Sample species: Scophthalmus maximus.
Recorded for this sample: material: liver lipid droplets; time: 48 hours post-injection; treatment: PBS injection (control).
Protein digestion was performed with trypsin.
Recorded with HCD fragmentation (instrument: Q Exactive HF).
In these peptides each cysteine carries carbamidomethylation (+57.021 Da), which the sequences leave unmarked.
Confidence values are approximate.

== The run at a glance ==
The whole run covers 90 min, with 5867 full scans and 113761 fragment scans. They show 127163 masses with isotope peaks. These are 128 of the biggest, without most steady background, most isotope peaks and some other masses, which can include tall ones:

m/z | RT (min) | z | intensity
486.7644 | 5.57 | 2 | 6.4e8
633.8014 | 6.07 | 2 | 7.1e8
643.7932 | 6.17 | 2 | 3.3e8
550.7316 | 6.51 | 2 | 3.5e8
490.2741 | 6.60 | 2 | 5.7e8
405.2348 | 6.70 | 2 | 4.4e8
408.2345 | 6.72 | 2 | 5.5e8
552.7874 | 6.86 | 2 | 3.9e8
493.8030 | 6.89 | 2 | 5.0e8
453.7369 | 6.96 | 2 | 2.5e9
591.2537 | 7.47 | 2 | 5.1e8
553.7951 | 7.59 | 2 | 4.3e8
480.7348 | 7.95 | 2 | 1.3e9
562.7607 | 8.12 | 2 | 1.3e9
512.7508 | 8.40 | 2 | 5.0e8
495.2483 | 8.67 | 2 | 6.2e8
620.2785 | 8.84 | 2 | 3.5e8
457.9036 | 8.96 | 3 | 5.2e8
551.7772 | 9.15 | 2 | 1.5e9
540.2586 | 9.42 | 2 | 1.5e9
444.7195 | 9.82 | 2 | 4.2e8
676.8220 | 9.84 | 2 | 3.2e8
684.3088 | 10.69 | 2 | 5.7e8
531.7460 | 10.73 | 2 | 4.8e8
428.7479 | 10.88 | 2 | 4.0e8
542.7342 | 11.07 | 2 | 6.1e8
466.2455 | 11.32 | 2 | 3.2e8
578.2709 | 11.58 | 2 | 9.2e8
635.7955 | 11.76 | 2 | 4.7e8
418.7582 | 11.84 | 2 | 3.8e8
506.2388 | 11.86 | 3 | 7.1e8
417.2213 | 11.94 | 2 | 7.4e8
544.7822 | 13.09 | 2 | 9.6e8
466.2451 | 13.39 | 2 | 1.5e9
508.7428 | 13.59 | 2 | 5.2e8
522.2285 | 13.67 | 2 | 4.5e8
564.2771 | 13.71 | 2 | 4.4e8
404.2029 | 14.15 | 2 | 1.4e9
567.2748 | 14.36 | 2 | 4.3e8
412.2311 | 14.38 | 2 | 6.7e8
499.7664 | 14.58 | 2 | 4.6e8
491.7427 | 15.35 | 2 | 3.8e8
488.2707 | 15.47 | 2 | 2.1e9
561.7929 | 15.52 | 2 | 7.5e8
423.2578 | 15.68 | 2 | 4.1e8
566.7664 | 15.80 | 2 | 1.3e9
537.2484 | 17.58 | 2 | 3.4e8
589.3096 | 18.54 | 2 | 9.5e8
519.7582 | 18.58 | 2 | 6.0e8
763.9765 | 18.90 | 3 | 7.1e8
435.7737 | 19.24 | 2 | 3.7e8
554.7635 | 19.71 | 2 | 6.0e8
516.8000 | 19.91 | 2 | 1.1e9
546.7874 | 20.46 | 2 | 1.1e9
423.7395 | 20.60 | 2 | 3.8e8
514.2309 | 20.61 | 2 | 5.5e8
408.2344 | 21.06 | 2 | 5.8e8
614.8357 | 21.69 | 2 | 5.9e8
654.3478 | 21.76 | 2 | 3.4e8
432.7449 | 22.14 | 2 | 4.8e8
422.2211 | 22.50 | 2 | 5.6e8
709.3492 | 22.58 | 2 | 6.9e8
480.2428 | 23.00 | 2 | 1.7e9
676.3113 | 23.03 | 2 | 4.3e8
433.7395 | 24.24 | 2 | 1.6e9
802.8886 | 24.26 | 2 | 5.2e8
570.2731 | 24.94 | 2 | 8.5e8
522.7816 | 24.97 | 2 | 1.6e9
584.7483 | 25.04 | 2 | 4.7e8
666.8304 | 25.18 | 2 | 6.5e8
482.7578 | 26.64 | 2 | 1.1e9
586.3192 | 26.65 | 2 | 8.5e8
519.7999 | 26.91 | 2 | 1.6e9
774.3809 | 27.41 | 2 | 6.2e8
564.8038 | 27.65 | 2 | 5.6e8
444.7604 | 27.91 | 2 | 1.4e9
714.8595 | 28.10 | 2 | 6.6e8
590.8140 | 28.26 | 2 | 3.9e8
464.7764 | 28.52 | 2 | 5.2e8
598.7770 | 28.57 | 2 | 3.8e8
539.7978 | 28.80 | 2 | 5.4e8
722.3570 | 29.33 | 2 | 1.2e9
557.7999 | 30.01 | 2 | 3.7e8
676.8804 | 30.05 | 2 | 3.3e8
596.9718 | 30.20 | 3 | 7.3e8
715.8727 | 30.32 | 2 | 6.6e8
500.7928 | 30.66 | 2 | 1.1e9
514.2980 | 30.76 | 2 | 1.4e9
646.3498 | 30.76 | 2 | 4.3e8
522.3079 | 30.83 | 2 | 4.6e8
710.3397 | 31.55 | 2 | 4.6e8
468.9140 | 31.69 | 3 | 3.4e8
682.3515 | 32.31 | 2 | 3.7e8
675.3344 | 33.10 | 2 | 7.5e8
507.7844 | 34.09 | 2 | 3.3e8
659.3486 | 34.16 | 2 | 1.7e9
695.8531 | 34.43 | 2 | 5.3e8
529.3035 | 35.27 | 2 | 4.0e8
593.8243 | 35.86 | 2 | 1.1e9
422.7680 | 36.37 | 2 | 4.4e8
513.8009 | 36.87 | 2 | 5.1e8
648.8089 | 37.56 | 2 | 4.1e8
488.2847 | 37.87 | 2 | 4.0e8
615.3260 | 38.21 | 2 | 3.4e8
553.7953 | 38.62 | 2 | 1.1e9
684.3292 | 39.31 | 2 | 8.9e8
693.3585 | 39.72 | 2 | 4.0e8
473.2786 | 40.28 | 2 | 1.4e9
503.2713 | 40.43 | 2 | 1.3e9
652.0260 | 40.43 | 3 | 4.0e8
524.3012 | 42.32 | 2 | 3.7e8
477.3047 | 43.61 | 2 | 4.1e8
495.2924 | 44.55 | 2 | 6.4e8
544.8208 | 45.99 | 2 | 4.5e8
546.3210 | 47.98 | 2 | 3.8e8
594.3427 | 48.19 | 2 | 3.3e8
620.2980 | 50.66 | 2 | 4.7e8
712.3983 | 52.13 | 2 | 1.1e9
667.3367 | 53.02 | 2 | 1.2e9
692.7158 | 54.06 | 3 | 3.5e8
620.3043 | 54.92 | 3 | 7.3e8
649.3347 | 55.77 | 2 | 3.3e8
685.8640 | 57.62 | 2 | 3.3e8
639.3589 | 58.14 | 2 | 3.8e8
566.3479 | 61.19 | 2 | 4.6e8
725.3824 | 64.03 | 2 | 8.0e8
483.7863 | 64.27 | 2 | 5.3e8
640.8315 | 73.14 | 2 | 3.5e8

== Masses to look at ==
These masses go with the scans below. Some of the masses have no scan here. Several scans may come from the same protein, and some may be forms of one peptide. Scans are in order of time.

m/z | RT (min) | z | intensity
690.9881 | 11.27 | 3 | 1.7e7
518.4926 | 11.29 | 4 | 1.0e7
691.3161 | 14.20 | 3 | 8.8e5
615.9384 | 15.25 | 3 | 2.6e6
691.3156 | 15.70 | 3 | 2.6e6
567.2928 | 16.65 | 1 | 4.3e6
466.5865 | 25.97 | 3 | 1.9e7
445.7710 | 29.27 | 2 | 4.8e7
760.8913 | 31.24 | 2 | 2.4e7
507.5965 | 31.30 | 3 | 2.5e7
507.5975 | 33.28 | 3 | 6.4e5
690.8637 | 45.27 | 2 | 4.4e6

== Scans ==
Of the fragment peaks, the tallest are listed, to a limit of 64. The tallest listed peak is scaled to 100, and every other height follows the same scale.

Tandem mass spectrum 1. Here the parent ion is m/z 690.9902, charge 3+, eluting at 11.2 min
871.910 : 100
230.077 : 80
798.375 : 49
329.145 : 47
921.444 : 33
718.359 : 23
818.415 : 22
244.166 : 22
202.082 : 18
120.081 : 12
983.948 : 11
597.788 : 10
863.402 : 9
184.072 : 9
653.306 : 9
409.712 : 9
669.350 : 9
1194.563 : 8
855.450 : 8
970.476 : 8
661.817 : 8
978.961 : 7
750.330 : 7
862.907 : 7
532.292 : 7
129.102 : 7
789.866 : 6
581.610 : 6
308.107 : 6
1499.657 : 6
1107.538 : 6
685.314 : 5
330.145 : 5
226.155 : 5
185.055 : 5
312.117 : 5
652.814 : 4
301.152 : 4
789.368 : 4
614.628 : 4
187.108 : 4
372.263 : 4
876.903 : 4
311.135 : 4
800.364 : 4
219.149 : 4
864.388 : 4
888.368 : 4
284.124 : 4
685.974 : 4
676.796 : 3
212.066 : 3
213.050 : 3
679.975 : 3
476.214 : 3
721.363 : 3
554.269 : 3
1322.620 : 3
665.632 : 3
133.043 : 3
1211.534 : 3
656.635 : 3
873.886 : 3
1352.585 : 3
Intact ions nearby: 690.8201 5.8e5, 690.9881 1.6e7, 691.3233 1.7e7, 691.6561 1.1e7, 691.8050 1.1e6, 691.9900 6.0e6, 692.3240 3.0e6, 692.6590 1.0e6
Likeliest peptide: NDVFCLQSHDSVHCKPK (99%)
Source protein: Hexose-6-phosphate dehydrogenase (glucose 1-dehydrogenase) (h6pd, A0A2U9BF73)
Assignments:
871.910	y14^2
230.077	b2
798.375	y13^2
329.145	b3
921.444	y15^2
718.359	y12^2
244.166	y2
202.082	a2
120.081	F immonium
597.788	y10^2
863.402	y14-17^2
653.306	y11-17^2
669.350	y5
1194.563	y10
855.450	y7
970.476	y8
661.817	y11^2
978.961	y16^2
862.907	y14-18^2
532.292	y4
129.102	y1-18
789.866	y13-17^2
581.610	y14^3
308.107	FC internal
1107.538	y9
685.314	p-17^3
226.155	y2-18
312.117	b3-17
652.814	y11-18^2
301.152	a3
789.368	y13-18^2
614.628	y15^3
187.108	SV internal
372.263	y3
311.135	b3-18
212.066	b2-18
213.050	b2-17
476.214	b4
554.269	y9^2
1322.620	y11
133.043	C(cam) immonium

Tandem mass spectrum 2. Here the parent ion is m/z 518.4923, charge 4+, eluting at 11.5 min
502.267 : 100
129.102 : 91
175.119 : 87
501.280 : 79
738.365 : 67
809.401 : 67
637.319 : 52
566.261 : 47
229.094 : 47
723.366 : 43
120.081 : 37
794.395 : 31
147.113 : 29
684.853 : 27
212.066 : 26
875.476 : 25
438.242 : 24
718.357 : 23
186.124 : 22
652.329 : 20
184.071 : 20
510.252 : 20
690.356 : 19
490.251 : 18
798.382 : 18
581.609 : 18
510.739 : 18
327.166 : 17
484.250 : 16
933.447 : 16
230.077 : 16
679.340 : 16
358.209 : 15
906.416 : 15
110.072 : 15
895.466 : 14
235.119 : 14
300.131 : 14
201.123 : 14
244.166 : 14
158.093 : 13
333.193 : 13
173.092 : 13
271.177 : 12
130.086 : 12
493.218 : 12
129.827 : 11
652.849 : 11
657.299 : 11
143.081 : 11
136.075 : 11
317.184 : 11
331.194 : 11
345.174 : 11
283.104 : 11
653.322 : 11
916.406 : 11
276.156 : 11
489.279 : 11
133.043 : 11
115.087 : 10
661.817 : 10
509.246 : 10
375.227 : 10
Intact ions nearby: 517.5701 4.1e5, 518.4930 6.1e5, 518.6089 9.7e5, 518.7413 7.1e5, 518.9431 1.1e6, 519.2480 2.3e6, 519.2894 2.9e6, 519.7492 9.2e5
The same neutral mass as scan 1, in a different charge state and at about the same time. Shared peaks include scan 1's b2, y2, y11^2, y12^2, y13^2 and y14^3.
Likeliest peptide: NDVFCLQSHDSVHCKPK (90%)
Source protein: Hexose-6-phosphate dehydrogenase (glucose 1-dehydrogenase) (h6pd, A0A2U9BF73)
Assignments:
129.102	y1-18
120.081	F immonium
147.113	y1
212.066	b2-18
718.357	y12^2
652.329	y5-17
798.382	y13^2
581.609	y14^3
230.077	b2
110.072	H immonium
244.166	y2
130.086	y1-17
133.043	C(cam) immonium
661.817	y11^2

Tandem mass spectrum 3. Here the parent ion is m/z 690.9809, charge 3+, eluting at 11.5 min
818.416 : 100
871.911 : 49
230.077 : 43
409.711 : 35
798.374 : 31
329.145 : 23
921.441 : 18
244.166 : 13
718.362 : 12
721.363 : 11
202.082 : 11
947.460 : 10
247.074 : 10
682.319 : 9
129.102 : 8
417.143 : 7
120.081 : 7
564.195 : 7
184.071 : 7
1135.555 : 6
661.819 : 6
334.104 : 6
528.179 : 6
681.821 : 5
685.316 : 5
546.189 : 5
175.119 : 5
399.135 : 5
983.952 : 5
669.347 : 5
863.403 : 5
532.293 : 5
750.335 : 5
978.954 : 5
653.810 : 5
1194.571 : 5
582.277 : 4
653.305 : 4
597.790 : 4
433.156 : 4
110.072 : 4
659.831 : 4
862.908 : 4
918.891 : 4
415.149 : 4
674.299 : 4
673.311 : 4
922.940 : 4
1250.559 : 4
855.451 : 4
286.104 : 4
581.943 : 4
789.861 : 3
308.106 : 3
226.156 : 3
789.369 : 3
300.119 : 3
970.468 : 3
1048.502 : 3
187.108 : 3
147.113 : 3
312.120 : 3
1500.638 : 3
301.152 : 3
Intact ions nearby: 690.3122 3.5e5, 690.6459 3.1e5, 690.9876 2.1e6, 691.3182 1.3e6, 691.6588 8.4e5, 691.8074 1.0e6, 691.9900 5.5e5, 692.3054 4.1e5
The same neutral mass as scan 2, at another charge and at about the same time. Recurring here: that scan's b2, y1, y2, y11^2, y12^2 and y13^2.
Likeliest peptide: NDVFCLQSHDSVHCKPK (90%)
Source protein: Hexose-6-phosphate dehydrogenase (glucose 1-dehydrogenase) (h6pd, A0A2U9BF73)
Assignments:
871.911	y14^2
230.077	b2
798.374	y13^2
329.145	b3
921.441	y15^2
244.166	y2
718.362	y12^2
202.082	a2
129.102	y1-18
120.081	F immonium
661.819	y11^2
685.316	p-17^3
669.347	y5
863.403	y14-17^2
532.293	y4
978.954	y16^2
653.810	y11-17^2 M+1
1194.571	y10
653.305	y11-17^2
597.790	y10^2
110.072	H immonium
862.908	y14-18^2
855.451	y7
789.861	y13-17^2
308.106	FC internal
226.156	y2-18
789.369	y13-18^2
970.468	y8
187.108	SV internal
147.113	y1
312.120	b3-17
301.152	a3
Looks chimeric with: MDSTEPPYSQAR [z=2] - y1 175.119, b2 247.074, b3 334.104, b5 564.195, y6 721.363, y7 818.416, y8 947.460, y9 1048.502, y11 1250.559

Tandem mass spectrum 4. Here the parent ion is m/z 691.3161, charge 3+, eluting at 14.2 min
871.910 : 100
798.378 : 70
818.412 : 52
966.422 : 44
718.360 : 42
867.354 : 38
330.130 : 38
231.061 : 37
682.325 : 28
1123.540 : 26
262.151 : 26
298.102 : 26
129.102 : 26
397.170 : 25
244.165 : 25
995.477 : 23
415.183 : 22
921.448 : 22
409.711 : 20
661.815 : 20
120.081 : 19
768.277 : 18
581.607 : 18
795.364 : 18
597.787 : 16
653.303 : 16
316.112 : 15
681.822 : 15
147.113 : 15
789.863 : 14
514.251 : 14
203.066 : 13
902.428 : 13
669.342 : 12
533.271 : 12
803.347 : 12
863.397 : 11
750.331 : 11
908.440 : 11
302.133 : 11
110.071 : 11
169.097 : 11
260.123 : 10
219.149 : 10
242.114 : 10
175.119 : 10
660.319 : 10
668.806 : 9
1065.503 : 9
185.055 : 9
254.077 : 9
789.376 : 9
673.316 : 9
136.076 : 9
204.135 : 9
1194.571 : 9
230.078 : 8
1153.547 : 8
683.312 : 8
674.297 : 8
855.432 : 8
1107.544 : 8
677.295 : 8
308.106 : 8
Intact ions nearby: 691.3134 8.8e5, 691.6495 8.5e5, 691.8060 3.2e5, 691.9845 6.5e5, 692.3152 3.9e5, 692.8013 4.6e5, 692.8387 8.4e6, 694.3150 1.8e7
Against scan 1, this peptide measures about 0.98 Da heavier. The peaks in common include scan 1's y10, y10^2, y11^2, y12^2, y13^2, y14^2, y14^3 and y15^2. Moved by the same mass: that scan's b2 to 231.061, b3 to 330.130.
Likeliest peptide: N[Deamidated]DVFCLQSHDSVHCKPK (98%)
Source protein: Hexose-6-phosphate dehydrogenase (glucose 1-dehydrogenase) (h6pd, A0A2U9BF73)
Assignments:
871.910	y14^2
798.378	y13^2
718.360	y12^2
330.130	b3
231.061	b2
129.102	y1-18
244.165	y2
921.448	y15^2
661.815	y11^2
120.081	F immonium
581.607	y14^3
597.787	y10^2
653.303	y11-17^2
147.113	y1
789.863	y13-17^2
203.066	a2
669.342	y5
863.397	y14-17^2
302.133	a3
110.071	H immonium
789.376	y13-18^2
1194.571	y10
1107.544	y9
308.106	FC internal

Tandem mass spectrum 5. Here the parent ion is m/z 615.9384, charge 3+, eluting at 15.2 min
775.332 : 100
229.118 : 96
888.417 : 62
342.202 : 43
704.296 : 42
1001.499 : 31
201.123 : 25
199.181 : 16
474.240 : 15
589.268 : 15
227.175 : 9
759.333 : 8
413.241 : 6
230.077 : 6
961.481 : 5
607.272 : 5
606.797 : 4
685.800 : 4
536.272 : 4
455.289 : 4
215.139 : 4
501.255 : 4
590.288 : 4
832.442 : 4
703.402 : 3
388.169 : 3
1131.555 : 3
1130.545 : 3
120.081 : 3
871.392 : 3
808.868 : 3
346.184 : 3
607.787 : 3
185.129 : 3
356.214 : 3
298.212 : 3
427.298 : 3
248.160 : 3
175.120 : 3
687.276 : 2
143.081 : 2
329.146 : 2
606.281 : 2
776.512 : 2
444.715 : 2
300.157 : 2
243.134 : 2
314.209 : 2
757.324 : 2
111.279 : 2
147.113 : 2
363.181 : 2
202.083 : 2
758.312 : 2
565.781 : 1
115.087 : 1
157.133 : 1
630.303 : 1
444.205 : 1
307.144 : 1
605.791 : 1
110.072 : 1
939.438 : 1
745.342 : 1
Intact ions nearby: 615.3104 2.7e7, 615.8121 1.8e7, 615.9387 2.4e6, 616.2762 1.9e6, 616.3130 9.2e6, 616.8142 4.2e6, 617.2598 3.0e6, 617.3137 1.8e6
Relative to scan 3, this peptide measures about 225.13 Da lighter. The peaks in common include scan 3's b2, b3 and y1. Shifted by that mass, divided by the ion's charge: that scan's y8 to 745.342 (y6 here), y12^2 to 605.791 (y10^2 here), y13^2 to 685.800 (y11^2 here), y14^2 to 759.333 (y12^2 here), y15^2 to 808.868 (y13^2 here).
Likeliest peptide: NDVFCLQSHDSVHCK (90%)
Source protein: Hexose-6-phosphate dehydrogenase (glucose 1-dehydrogenase) (h6pd, A0A2U9BF73)
Assignments:
759.333	y12^2
230.077	b2
685.800	y11^2
120.081	F immonium
808.868	y13^2
329.146	b3
147.113	y1
202.083	a2
630.303	y5
444.205	y3
307.144	y2
605.791	y10^2
110.072	H immonium
745.342	y6

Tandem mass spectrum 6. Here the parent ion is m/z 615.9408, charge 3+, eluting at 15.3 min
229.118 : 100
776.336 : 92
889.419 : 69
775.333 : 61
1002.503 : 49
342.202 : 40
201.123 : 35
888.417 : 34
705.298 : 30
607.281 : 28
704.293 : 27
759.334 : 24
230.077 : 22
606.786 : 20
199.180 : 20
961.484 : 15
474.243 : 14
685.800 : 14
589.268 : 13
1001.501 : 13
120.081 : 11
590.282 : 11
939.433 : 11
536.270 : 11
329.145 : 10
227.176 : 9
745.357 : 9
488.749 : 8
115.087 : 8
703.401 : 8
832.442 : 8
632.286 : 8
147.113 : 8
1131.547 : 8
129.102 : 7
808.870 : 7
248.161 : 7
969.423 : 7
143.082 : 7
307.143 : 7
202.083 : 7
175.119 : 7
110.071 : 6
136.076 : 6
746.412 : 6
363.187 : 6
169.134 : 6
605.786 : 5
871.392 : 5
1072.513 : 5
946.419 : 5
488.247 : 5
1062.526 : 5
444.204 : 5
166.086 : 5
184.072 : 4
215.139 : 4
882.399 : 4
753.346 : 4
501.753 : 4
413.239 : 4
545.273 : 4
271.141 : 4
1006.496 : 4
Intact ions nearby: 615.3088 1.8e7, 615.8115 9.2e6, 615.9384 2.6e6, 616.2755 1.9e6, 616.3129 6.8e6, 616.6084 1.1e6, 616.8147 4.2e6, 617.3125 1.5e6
The same precursor as scan 5 and at about the same time. The peaks in common include that scan's b3, y1, y2, y3, y10^2, y11^2, y12^2 and y13^2.
Likeliest peptide: NDVFCLQSHDSVHCK (90%)
Source protein: Hexose-6-phosphate dehydrogenase (glucose 1-dehydrogenase) (h6pd, A0A2U9BF73)
Assignments:
759.334	y12^2
230.077	b2
685.800	y11^2
120.081	F immonium
329.145	b3
147.113	y1
129.102	y1-18
808.870	y13^2
969.423	y8
307.143	y2
202.083	a2
110.071	H immonium
605.786	y10^2
444.204	y3

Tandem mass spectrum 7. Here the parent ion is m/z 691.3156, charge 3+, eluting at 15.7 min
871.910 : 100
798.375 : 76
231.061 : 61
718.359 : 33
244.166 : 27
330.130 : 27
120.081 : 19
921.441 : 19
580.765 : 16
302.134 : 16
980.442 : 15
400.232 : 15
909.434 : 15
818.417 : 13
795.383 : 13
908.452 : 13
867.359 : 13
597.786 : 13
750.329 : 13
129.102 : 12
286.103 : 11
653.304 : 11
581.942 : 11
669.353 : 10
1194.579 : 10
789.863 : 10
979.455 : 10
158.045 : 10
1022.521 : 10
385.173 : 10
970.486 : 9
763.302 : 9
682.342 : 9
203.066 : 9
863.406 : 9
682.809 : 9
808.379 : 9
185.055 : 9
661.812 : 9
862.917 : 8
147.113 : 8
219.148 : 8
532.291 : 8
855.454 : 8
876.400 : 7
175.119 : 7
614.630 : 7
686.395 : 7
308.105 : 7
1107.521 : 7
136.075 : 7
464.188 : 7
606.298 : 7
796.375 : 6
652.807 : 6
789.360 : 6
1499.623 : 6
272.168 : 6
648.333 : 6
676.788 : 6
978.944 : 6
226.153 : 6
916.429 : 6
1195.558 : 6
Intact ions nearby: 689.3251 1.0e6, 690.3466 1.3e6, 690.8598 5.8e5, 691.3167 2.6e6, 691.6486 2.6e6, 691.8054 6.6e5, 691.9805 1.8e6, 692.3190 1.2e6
The same precursor as scan 4. Recurring here: scan 4's y9, y10, y10^2, y11^2, y12^2, y13^2, y14^2 and y15^2.
Likeliest peptide: N[Deamidated]DVFCLQSHDSVHCKPK (95%)
Source protein: Hexose-6-phosphate dehydrogenase (glucose 1-dehydrogenase) (h6pd, A0A2U9BF73)
Assignments:
871.910	y14^2
798.375	y13^2
231.061	b2
718.359	y12^2
244.166	y2
330.130	b3
120.081	F immonium
921.441	y15^2
302.134	a3
597.786	y10^2
129.102	y1-18
653.304	y11-17^2
669.353	y5
1194.579	y10
789.863	y13-17^2
979.455	y16^2 M+1
970.486	y8
203.066	a2
863.406	y14-17^2
661.812	y11^2
862.917	y14-18^2
147.113	y1
532.291	y4
855.454	y7
614.630	y15^3
308.105	FC internal
1107.521	y9
652.807	y11-18^2
789.360	y13-18^2
978.944	y16^2
226.153	y2-18

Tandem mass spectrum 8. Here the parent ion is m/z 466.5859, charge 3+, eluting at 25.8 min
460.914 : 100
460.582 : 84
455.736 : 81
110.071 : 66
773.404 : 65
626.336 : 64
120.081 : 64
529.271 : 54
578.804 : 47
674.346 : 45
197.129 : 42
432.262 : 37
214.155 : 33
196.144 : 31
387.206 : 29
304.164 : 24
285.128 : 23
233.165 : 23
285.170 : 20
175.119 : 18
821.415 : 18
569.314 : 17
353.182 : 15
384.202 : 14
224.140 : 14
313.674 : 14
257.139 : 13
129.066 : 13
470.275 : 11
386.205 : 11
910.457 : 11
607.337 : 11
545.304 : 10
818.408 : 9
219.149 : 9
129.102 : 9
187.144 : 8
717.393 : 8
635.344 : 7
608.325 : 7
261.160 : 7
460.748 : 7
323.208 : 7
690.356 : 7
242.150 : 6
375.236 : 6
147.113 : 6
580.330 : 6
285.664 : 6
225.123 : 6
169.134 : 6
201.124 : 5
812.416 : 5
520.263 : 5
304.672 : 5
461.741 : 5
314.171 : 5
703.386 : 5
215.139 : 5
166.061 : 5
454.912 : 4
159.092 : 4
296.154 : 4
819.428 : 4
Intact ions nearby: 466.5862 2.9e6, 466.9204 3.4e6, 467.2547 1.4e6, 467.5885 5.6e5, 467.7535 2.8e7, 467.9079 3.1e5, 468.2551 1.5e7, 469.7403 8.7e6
Likeliest peptide: QIVFHFGHGSLR (99%)
Source protein: Hexose-6-phosphate dehydrogenase (glucose 1-dehydrogenase) (h6pd, A0A2U9BF73)
Assignments:
460.914	p-17^3
460.582	p-18^3
455.736	y8^2
110.071	H immonium
773.404	y7
626.336	y6
120.081	F immonium
529.271	y9^2
578.804	y10^2
214.155	a2
387.206	y7^2
175.119	y1
569.314	y5
353.182	y9^3
384.202	VFH internal
224.140	b2-18
313.674	y6^2
470.275	b4-18
386.205	y10^3
910.457	y8
607.337	b5-18
635.344	y11^2
608.325	b5-17
323.208	b3-18
242.150	b2
375.236	y3
225.123	b2-17
201.124	SL internal
812.416	b7-17
520.263	y9-18^2

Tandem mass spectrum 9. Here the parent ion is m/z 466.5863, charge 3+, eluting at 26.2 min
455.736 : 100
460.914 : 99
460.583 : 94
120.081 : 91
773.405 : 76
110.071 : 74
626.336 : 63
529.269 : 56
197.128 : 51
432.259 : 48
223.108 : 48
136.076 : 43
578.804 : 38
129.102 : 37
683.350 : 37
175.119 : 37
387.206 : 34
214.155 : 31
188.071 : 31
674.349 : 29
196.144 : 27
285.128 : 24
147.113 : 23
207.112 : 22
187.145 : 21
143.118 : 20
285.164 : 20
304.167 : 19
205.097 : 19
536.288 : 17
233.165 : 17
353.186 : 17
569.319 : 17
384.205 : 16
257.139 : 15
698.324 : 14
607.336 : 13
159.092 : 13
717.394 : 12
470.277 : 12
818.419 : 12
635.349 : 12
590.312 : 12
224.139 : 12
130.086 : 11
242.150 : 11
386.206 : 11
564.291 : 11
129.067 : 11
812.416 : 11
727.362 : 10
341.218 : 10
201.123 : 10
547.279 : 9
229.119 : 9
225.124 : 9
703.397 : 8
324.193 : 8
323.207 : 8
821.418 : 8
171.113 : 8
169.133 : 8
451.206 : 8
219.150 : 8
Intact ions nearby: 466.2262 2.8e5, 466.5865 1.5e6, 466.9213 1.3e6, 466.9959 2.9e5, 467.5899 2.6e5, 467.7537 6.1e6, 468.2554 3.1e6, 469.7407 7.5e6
The same precursor as scan 8 and at about the same time. Recurring here: that scan's y7, y7^2, y8^2, y9^2, y9^3, y10^2, y10^3 and y11^2.
Likeliest peptide: QIVFHFGHGSLR (99%)
Source protein: Hexose-6-phosphate dehydrogenase (glucose 1-dehydrogenase) (h6pd, A0A2U9BF73)
Assignments:
455.736	y8^2
460.914	p-17^3
460.583	p-18^3
120.081	F immonium
773.405	y7
110.071	H immonium
626.336	y6
529.269	y9^2
432.259	y4
578.804	y10^2
175.119	y1
387.206	y7^2
214.155	a2
285.164	y5^2
304.167	b5-18^2
205.097	FG internal
353.186	y9^3
569.319	y5
384.205	VFH internal
607.336	b5-18
470.277	b4-18
635.349	y11^2
224.139	b2-18
242.150	b2
386.206	y10^3
812.416	b7-17
341.218	b3
201.123	SL internal
225.124	b2-17
324.193	b3-17
323.207	b3-18

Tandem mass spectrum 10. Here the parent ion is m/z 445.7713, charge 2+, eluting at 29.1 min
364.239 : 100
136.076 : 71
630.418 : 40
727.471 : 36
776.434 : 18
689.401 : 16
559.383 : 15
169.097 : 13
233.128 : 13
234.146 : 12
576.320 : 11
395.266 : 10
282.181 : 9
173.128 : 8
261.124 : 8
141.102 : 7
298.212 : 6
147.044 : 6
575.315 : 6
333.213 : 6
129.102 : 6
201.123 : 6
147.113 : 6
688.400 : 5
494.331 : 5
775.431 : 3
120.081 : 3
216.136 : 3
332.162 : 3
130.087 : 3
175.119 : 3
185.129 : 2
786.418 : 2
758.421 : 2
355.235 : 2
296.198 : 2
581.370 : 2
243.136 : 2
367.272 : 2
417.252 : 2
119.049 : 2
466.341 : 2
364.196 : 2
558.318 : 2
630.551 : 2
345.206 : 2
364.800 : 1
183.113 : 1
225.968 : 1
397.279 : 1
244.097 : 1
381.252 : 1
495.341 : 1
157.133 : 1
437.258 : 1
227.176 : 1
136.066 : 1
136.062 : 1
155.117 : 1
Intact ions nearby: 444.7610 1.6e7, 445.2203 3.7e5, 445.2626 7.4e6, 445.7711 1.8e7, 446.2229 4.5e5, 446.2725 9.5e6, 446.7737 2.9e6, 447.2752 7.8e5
Likeliest peptide: YPAILVSK (99%)
Source protein: Hexose-6-phosphate dehydrogenase (glucose 1-dehydrogenase) (h6pd, A0A2U9BF73)
Assignments:
364.239	y7^2
136.076	Y immonium
630.418	y6
727.471	y7
559.383	y5
169.097	PA internal
233.128	a2
234.146	y2
395.266	PAIL internal
282.181	PAI internal
261.124	b2
141.102	PA-28 internal
298.212	AIL internal
333.213	y3
129.102	y1-18
147.113	y1
494.331	PAILV internal
216.136	y2-18
332.162	b3
130.087	y1-17
185.129	AI internal
355.235	y7-18^2
581.370	PAILVS internal
397.279	AILV internal
157.133	AI-28 internal
437.258	p-17^2
227.176	IL internal

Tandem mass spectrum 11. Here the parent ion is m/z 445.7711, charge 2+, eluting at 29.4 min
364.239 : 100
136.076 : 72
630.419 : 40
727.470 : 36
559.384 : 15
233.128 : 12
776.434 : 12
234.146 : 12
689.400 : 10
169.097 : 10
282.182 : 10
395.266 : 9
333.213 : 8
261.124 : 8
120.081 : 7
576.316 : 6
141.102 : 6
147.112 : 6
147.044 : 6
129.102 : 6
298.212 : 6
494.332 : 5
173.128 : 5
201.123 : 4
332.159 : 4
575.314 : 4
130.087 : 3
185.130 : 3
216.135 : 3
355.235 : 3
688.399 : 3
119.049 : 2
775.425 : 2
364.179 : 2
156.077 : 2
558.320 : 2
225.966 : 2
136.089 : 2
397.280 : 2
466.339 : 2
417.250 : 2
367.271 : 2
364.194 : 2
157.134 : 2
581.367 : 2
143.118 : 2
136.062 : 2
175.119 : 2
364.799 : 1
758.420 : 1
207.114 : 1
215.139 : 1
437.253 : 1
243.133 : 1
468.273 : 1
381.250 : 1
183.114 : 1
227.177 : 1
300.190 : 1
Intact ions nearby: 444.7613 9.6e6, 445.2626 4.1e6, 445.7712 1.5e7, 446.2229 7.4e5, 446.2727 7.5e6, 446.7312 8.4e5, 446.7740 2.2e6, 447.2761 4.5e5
The same precursor as scan 10 and at about the same time. The peaks in common include that scan's b3, y1, y2, y3, y5, y6, y7 and y7^2.
Likeliest peptide: YPAILVSK (99%)
Source protein: Hexose-6-phosphate dehydrogenase (glucose 1-dehydrogenase) (h6pd, A0A2U9BF73)
Assignments:
364.239	y7^2
136.076	Y immonium
630.419	y6
727.470	y7
559.384	y5
233.128	a2
234.146	y2
169.097	PA internal
282.182	PAI internal
395.266	PAIL internal
333.213	y3
261.124	b2
141.102	PA-28 internal
147.112	y1
129.102	y1-18
298.212	AIL internal
494.332	PAILV internal
332.159	b3
130.087	y1-17
185.130	AI internal
216.135	y2-18
355.235	y7-18^2
558.320	b5
397.280	AILV internal
157.134	AI-28 internal
581.367	PAILVS internal
215.139	y4-17^2
437.253	p-17^2
227.177	IL internal
300.190	LVS internal

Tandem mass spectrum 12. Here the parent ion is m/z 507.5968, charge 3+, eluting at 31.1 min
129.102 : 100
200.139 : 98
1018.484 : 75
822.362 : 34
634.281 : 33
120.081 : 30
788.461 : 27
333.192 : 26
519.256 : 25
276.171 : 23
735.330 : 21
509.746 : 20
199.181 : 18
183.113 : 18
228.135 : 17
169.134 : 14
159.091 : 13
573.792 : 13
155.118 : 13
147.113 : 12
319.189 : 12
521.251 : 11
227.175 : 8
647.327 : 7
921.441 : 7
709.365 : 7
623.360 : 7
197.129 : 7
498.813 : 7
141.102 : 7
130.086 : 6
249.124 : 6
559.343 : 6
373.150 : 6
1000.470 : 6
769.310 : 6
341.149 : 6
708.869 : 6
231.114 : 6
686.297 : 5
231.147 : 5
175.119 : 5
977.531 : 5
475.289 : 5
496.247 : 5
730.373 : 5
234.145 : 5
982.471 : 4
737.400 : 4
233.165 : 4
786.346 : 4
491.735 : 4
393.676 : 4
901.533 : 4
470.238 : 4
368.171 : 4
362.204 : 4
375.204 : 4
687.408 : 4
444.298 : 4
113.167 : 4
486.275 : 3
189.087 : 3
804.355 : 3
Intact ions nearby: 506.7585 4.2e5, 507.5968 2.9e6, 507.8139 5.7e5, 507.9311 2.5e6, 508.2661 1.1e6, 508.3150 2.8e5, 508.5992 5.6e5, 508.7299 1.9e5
Likeliest peptide: NLFKPVSTDGEWK (99%)
Source protein: Hexose-6-phosphate dehydrogenase (glucose 1-dehydrogenase) (h6pd, A0A2U9BF73)
Assignments:
129.102	y1-18
200.139	a2
1018.484	y9
822.362	y7
634.281	y5
120.081	F immonium
333.192	y2
519.256	y4
276.171	FK internal
735.330	y6
509.746	y9^2
228.135	b2
169.134	PV-28 internal
159.091	W immonium
573.792	y10^2
147.113	y1
647.327	y11^2
197.129	PV internal
130.086	y1-17
373.150	GEW internal
1000.470	y9-18
368.171	y6^2
375.204	b3
486.275	b4-17
189.087	ST internal
804.355	y7-18

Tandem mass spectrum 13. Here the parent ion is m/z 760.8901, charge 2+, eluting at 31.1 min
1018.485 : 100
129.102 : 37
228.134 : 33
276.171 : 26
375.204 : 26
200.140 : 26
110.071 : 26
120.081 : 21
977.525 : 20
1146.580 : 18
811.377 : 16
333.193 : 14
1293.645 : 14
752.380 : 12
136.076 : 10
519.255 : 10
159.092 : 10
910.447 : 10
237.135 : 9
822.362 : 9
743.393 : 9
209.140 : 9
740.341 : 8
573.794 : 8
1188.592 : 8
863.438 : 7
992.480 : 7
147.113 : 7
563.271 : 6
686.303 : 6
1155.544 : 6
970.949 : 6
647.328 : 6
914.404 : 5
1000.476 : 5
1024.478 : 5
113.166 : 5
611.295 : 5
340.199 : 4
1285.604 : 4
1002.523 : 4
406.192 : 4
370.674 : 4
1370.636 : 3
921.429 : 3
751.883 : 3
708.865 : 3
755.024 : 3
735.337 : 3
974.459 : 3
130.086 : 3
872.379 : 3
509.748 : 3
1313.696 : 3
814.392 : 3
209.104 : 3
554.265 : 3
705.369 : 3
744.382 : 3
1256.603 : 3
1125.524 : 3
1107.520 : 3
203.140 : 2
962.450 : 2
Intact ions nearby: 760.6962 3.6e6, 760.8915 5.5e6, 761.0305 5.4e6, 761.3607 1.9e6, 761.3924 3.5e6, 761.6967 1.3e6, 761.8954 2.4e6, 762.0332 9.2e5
The same neutral mass as scan 12, in a different charge state and at about the same time. Recurring here: that scan's y2, y4, y6, y7, y9, y9^2, y10^2 and y11^2.
Likeliest peptide: NLFKPVSTDGEWK (99%)
Source protein: Hexose-6-phosphate dehydrogenase (glucose 1-dehydrogenase) (h6pd, A0A2U9BF73)
Assignments:
1018.485	y9
129.102	y1-18
228.134	b2
276.171	FK internal
375.204	b3
200.140	a2
120.081	F immonium
1146.580	y10
333.193	y2
1293.645	y11
752.380	p-17^2
519.255	y4
159.092	W immonium
822.362	y7
573.794	y10^2
1188.592	b11
147.113	y1
647.328	y11^2
1000.476	y9-18
1002.523	b9
921.429	y8
751.883	p-18^2
735.337	y6
130.086	y1-17
509.748	y9^2

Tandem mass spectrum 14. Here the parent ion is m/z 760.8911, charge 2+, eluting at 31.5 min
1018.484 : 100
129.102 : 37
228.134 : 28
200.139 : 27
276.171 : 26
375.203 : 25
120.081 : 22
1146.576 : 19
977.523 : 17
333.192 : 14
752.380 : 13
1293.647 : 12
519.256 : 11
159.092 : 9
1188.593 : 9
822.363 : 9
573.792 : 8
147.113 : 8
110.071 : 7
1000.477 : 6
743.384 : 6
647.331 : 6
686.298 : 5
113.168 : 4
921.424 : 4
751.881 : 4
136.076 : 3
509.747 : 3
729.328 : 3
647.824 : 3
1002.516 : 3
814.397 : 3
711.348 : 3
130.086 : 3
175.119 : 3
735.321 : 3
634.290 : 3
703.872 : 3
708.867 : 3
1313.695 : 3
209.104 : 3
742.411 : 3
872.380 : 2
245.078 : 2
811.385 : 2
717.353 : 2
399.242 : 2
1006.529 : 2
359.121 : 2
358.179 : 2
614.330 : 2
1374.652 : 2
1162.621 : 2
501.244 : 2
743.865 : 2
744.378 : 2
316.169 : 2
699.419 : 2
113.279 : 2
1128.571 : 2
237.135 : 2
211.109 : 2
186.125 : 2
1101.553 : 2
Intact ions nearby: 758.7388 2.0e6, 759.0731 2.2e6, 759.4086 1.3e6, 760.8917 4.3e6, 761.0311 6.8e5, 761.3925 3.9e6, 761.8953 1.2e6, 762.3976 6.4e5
The same neutral mass as scan 12, in a different charge state and at about the same time. The peaks in common include scan 12's y4, y5, y6, y7, y9, y9^2, y10^2 and y11^2.
Likeliest peptide: NLFKPVSTDGEWK (99%)
Source protein: Hexose-6-phosphate dehydrogenase (glucose 1-dehydrogenase) (h6pd, A0A2U9BF73)
Assignments:
1018.484	y9
129.102	y1-18
228.134	b2
200.139	a2
276.171	FK internal
375.203	b3
120.081	F immonium
1146.576	y10
333.192	y2
752.380	p-17^2
1293.647	y11
519.256	y4
159.092	W immonium
1188.593	b11
822.363	y7
573.792	y10^2
147.113	y1
1000.477	y9-18
647.331	y11^2
921.424	y8
751.881	p-18^2
509.747	y9^2
1002.516	b9
130.086	y1-17
735.321	y6
634.290	y5
703.872	y12^2
358.179	b3-17
1374.652	b12
501.244	y4-18
316.169	y2-17
699.419	b6
1128.571	y10-18
211.109	b2-17

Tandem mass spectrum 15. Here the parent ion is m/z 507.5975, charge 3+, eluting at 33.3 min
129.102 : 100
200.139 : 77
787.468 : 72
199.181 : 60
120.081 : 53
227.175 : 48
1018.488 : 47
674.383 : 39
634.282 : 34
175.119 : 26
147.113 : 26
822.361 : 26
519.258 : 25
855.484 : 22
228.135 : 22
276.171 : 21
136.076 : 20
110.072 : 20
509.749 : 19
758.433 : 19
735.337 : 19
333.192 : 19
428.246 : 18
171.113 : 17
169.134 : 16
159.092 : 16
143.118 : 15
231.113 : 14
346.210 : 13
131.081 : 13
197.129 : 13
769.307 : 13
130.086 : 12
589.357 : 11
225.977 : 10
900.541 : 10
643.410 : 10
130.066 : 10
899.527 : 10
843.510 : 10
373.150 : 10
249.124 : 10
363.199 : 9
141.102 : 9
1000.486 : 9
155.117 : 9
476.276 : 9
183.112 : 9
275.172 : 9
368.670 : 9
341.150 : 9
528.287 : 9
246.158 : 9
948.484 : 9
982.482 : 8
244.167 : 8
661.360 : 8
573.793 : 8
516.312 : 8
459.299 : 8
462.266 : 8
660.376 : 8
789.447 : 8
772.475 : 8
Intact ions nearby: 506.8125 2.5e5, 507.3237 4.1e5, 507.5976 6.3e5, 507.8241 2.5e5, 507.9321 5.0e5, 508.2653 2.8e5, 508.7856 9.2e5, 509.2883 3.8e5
The same precursor as scan 12, but 2 min later. The peaks in common include scan 12's y2, y4, y5, y6, y7, y9, y9^2 and y10^2.
Likeliest peptide: NLFKPVSTDGEWK (99%)
Source protein: Hexose-6-phosphate dehydrogenase (glucose 1-dehydrogenase) (h6pd, A0A2U9BF73)
Assignments:
129.102	y1-18
200.139	a2
120.081	F immonium
1018.488	y9
634.282	y5
147.113	y1
822.361	y7
519.258	y4
228.135	b2
509.749	y9^2
735.337	y6
333.192	y2
159.092	W immonium
130.086	y1-17
373.150	GEW internal
1000.486	y9-18
573.793	y10^2
Looks chimeric with: LIISAAVAAGK [z=2] - b2 227.175, y3 275.172, y4 346.210, y6 516.312, y8 674.383, y9 787.468

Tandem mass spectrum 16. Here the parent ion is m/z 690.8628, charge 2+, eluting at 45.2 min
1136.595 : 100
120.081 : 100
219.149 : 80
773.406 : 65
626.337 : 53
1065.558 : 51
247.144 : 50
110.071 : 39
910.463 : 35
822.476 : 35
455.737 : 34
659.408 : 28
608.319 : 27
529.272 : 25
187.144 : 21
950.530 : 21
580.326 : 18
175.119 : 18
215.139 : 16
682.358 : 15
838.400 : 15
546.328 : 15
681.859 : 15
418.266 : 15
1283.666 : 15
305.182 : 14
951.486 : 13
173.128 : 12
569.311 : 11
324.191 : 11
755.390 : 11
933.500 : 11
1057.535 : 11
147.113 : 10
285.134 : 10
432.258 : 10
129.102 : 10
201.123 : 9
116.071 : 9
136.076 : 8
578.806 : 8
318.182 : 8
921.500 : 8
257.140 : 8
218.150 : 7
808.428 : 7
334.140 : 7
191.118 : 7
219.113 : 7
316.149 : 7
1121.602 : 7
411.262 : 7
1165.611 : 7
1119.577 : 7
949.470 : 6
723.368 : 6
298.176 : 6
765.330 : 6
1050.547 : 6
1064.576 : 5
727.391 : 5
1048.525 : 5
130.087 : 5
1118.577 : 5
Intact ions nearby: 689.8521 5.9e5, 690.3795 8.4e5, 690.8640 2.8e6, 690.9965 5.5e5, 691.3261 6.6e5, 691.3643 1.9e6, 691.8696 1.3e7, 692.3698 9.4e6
Compared with scan 8, the neutral mass is about 17.02 Da lighter. The peaks in common include that scan's y1, y5, y6, y7, y8, y8^2, y9^2 and y10^2.
Likeliest peptide: [Gln->pyro-Glu]-QIVFHFGHGSLR (99%)
Source protein: Hexose-6-phosphate dehydrogenase (glucose 1-dehydrogenase) (h6pd, A0A2U9BF73)
Assignments:
120.081	F immonium
219.149	VF-28 internal
773.406	y7
626.337	y6
247.144	VF internal
110.071	H immonium
910.463	y8
455.737	y8^2
608.319	b5
529.272	y9^2
580.326	a5
175.119	y1
682.358	p-18^2 M+1
681.859	p-18^2
173.128	SL-28 internal
569.311	y5
324.191	b3
755.390	b6
1057.535	y9
285.134	FH internal
432.258	y4
201.123	SL internal
578.806	y10^2
257.140	FH-28 internal
949.470	b8
727.391	a6

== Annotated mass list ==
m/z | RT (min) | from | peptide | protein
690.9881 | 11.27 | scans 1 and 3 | NDVFCLQSHDSVHCKPK | h6pd
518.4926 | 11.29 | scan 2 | NDVFCLQSHDSVHCKPK | h6pd
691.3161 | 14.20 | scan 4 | N[Deamidated]DVFCLQSHDSVHCKPK | h6pd
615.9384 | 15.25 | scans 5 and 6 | NDVFCLQSHDSVHCK | h6pd
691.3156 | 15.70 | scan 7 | N[Deamidated]DVFCLQSHDSVHCKPK | h6pd
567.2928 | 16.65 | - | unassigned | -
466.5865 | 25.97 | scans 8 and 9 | QIVFHFGHGSLR | h6pd
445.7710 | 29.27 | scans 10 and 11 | YPAILVSK | h6pd
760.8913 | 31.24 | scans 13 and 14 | NLFKPVSTDGEWK | h6pd
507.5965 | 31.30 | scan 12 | NLFKPVSTDGEWK | h6pd
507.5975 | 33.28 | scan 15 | NLFKPVSTDGEWK | h6pd
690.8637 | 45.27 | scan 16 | [Gln->pyro-Glu]-QIVFHFGHGSLR | h6pd

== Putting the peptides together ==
- Scans 1, 2, 3, 4, 5, 6, 7, 8, 9, 10, 11, 12, 13, 14, 15 and 16: 5 peptides of Hexose-6-phosphate dehydrogenase (glucose 1-dehydrogenase) (h6pd, A0A2U9BF73). These scans cover residues 380-429 of its 791 residues.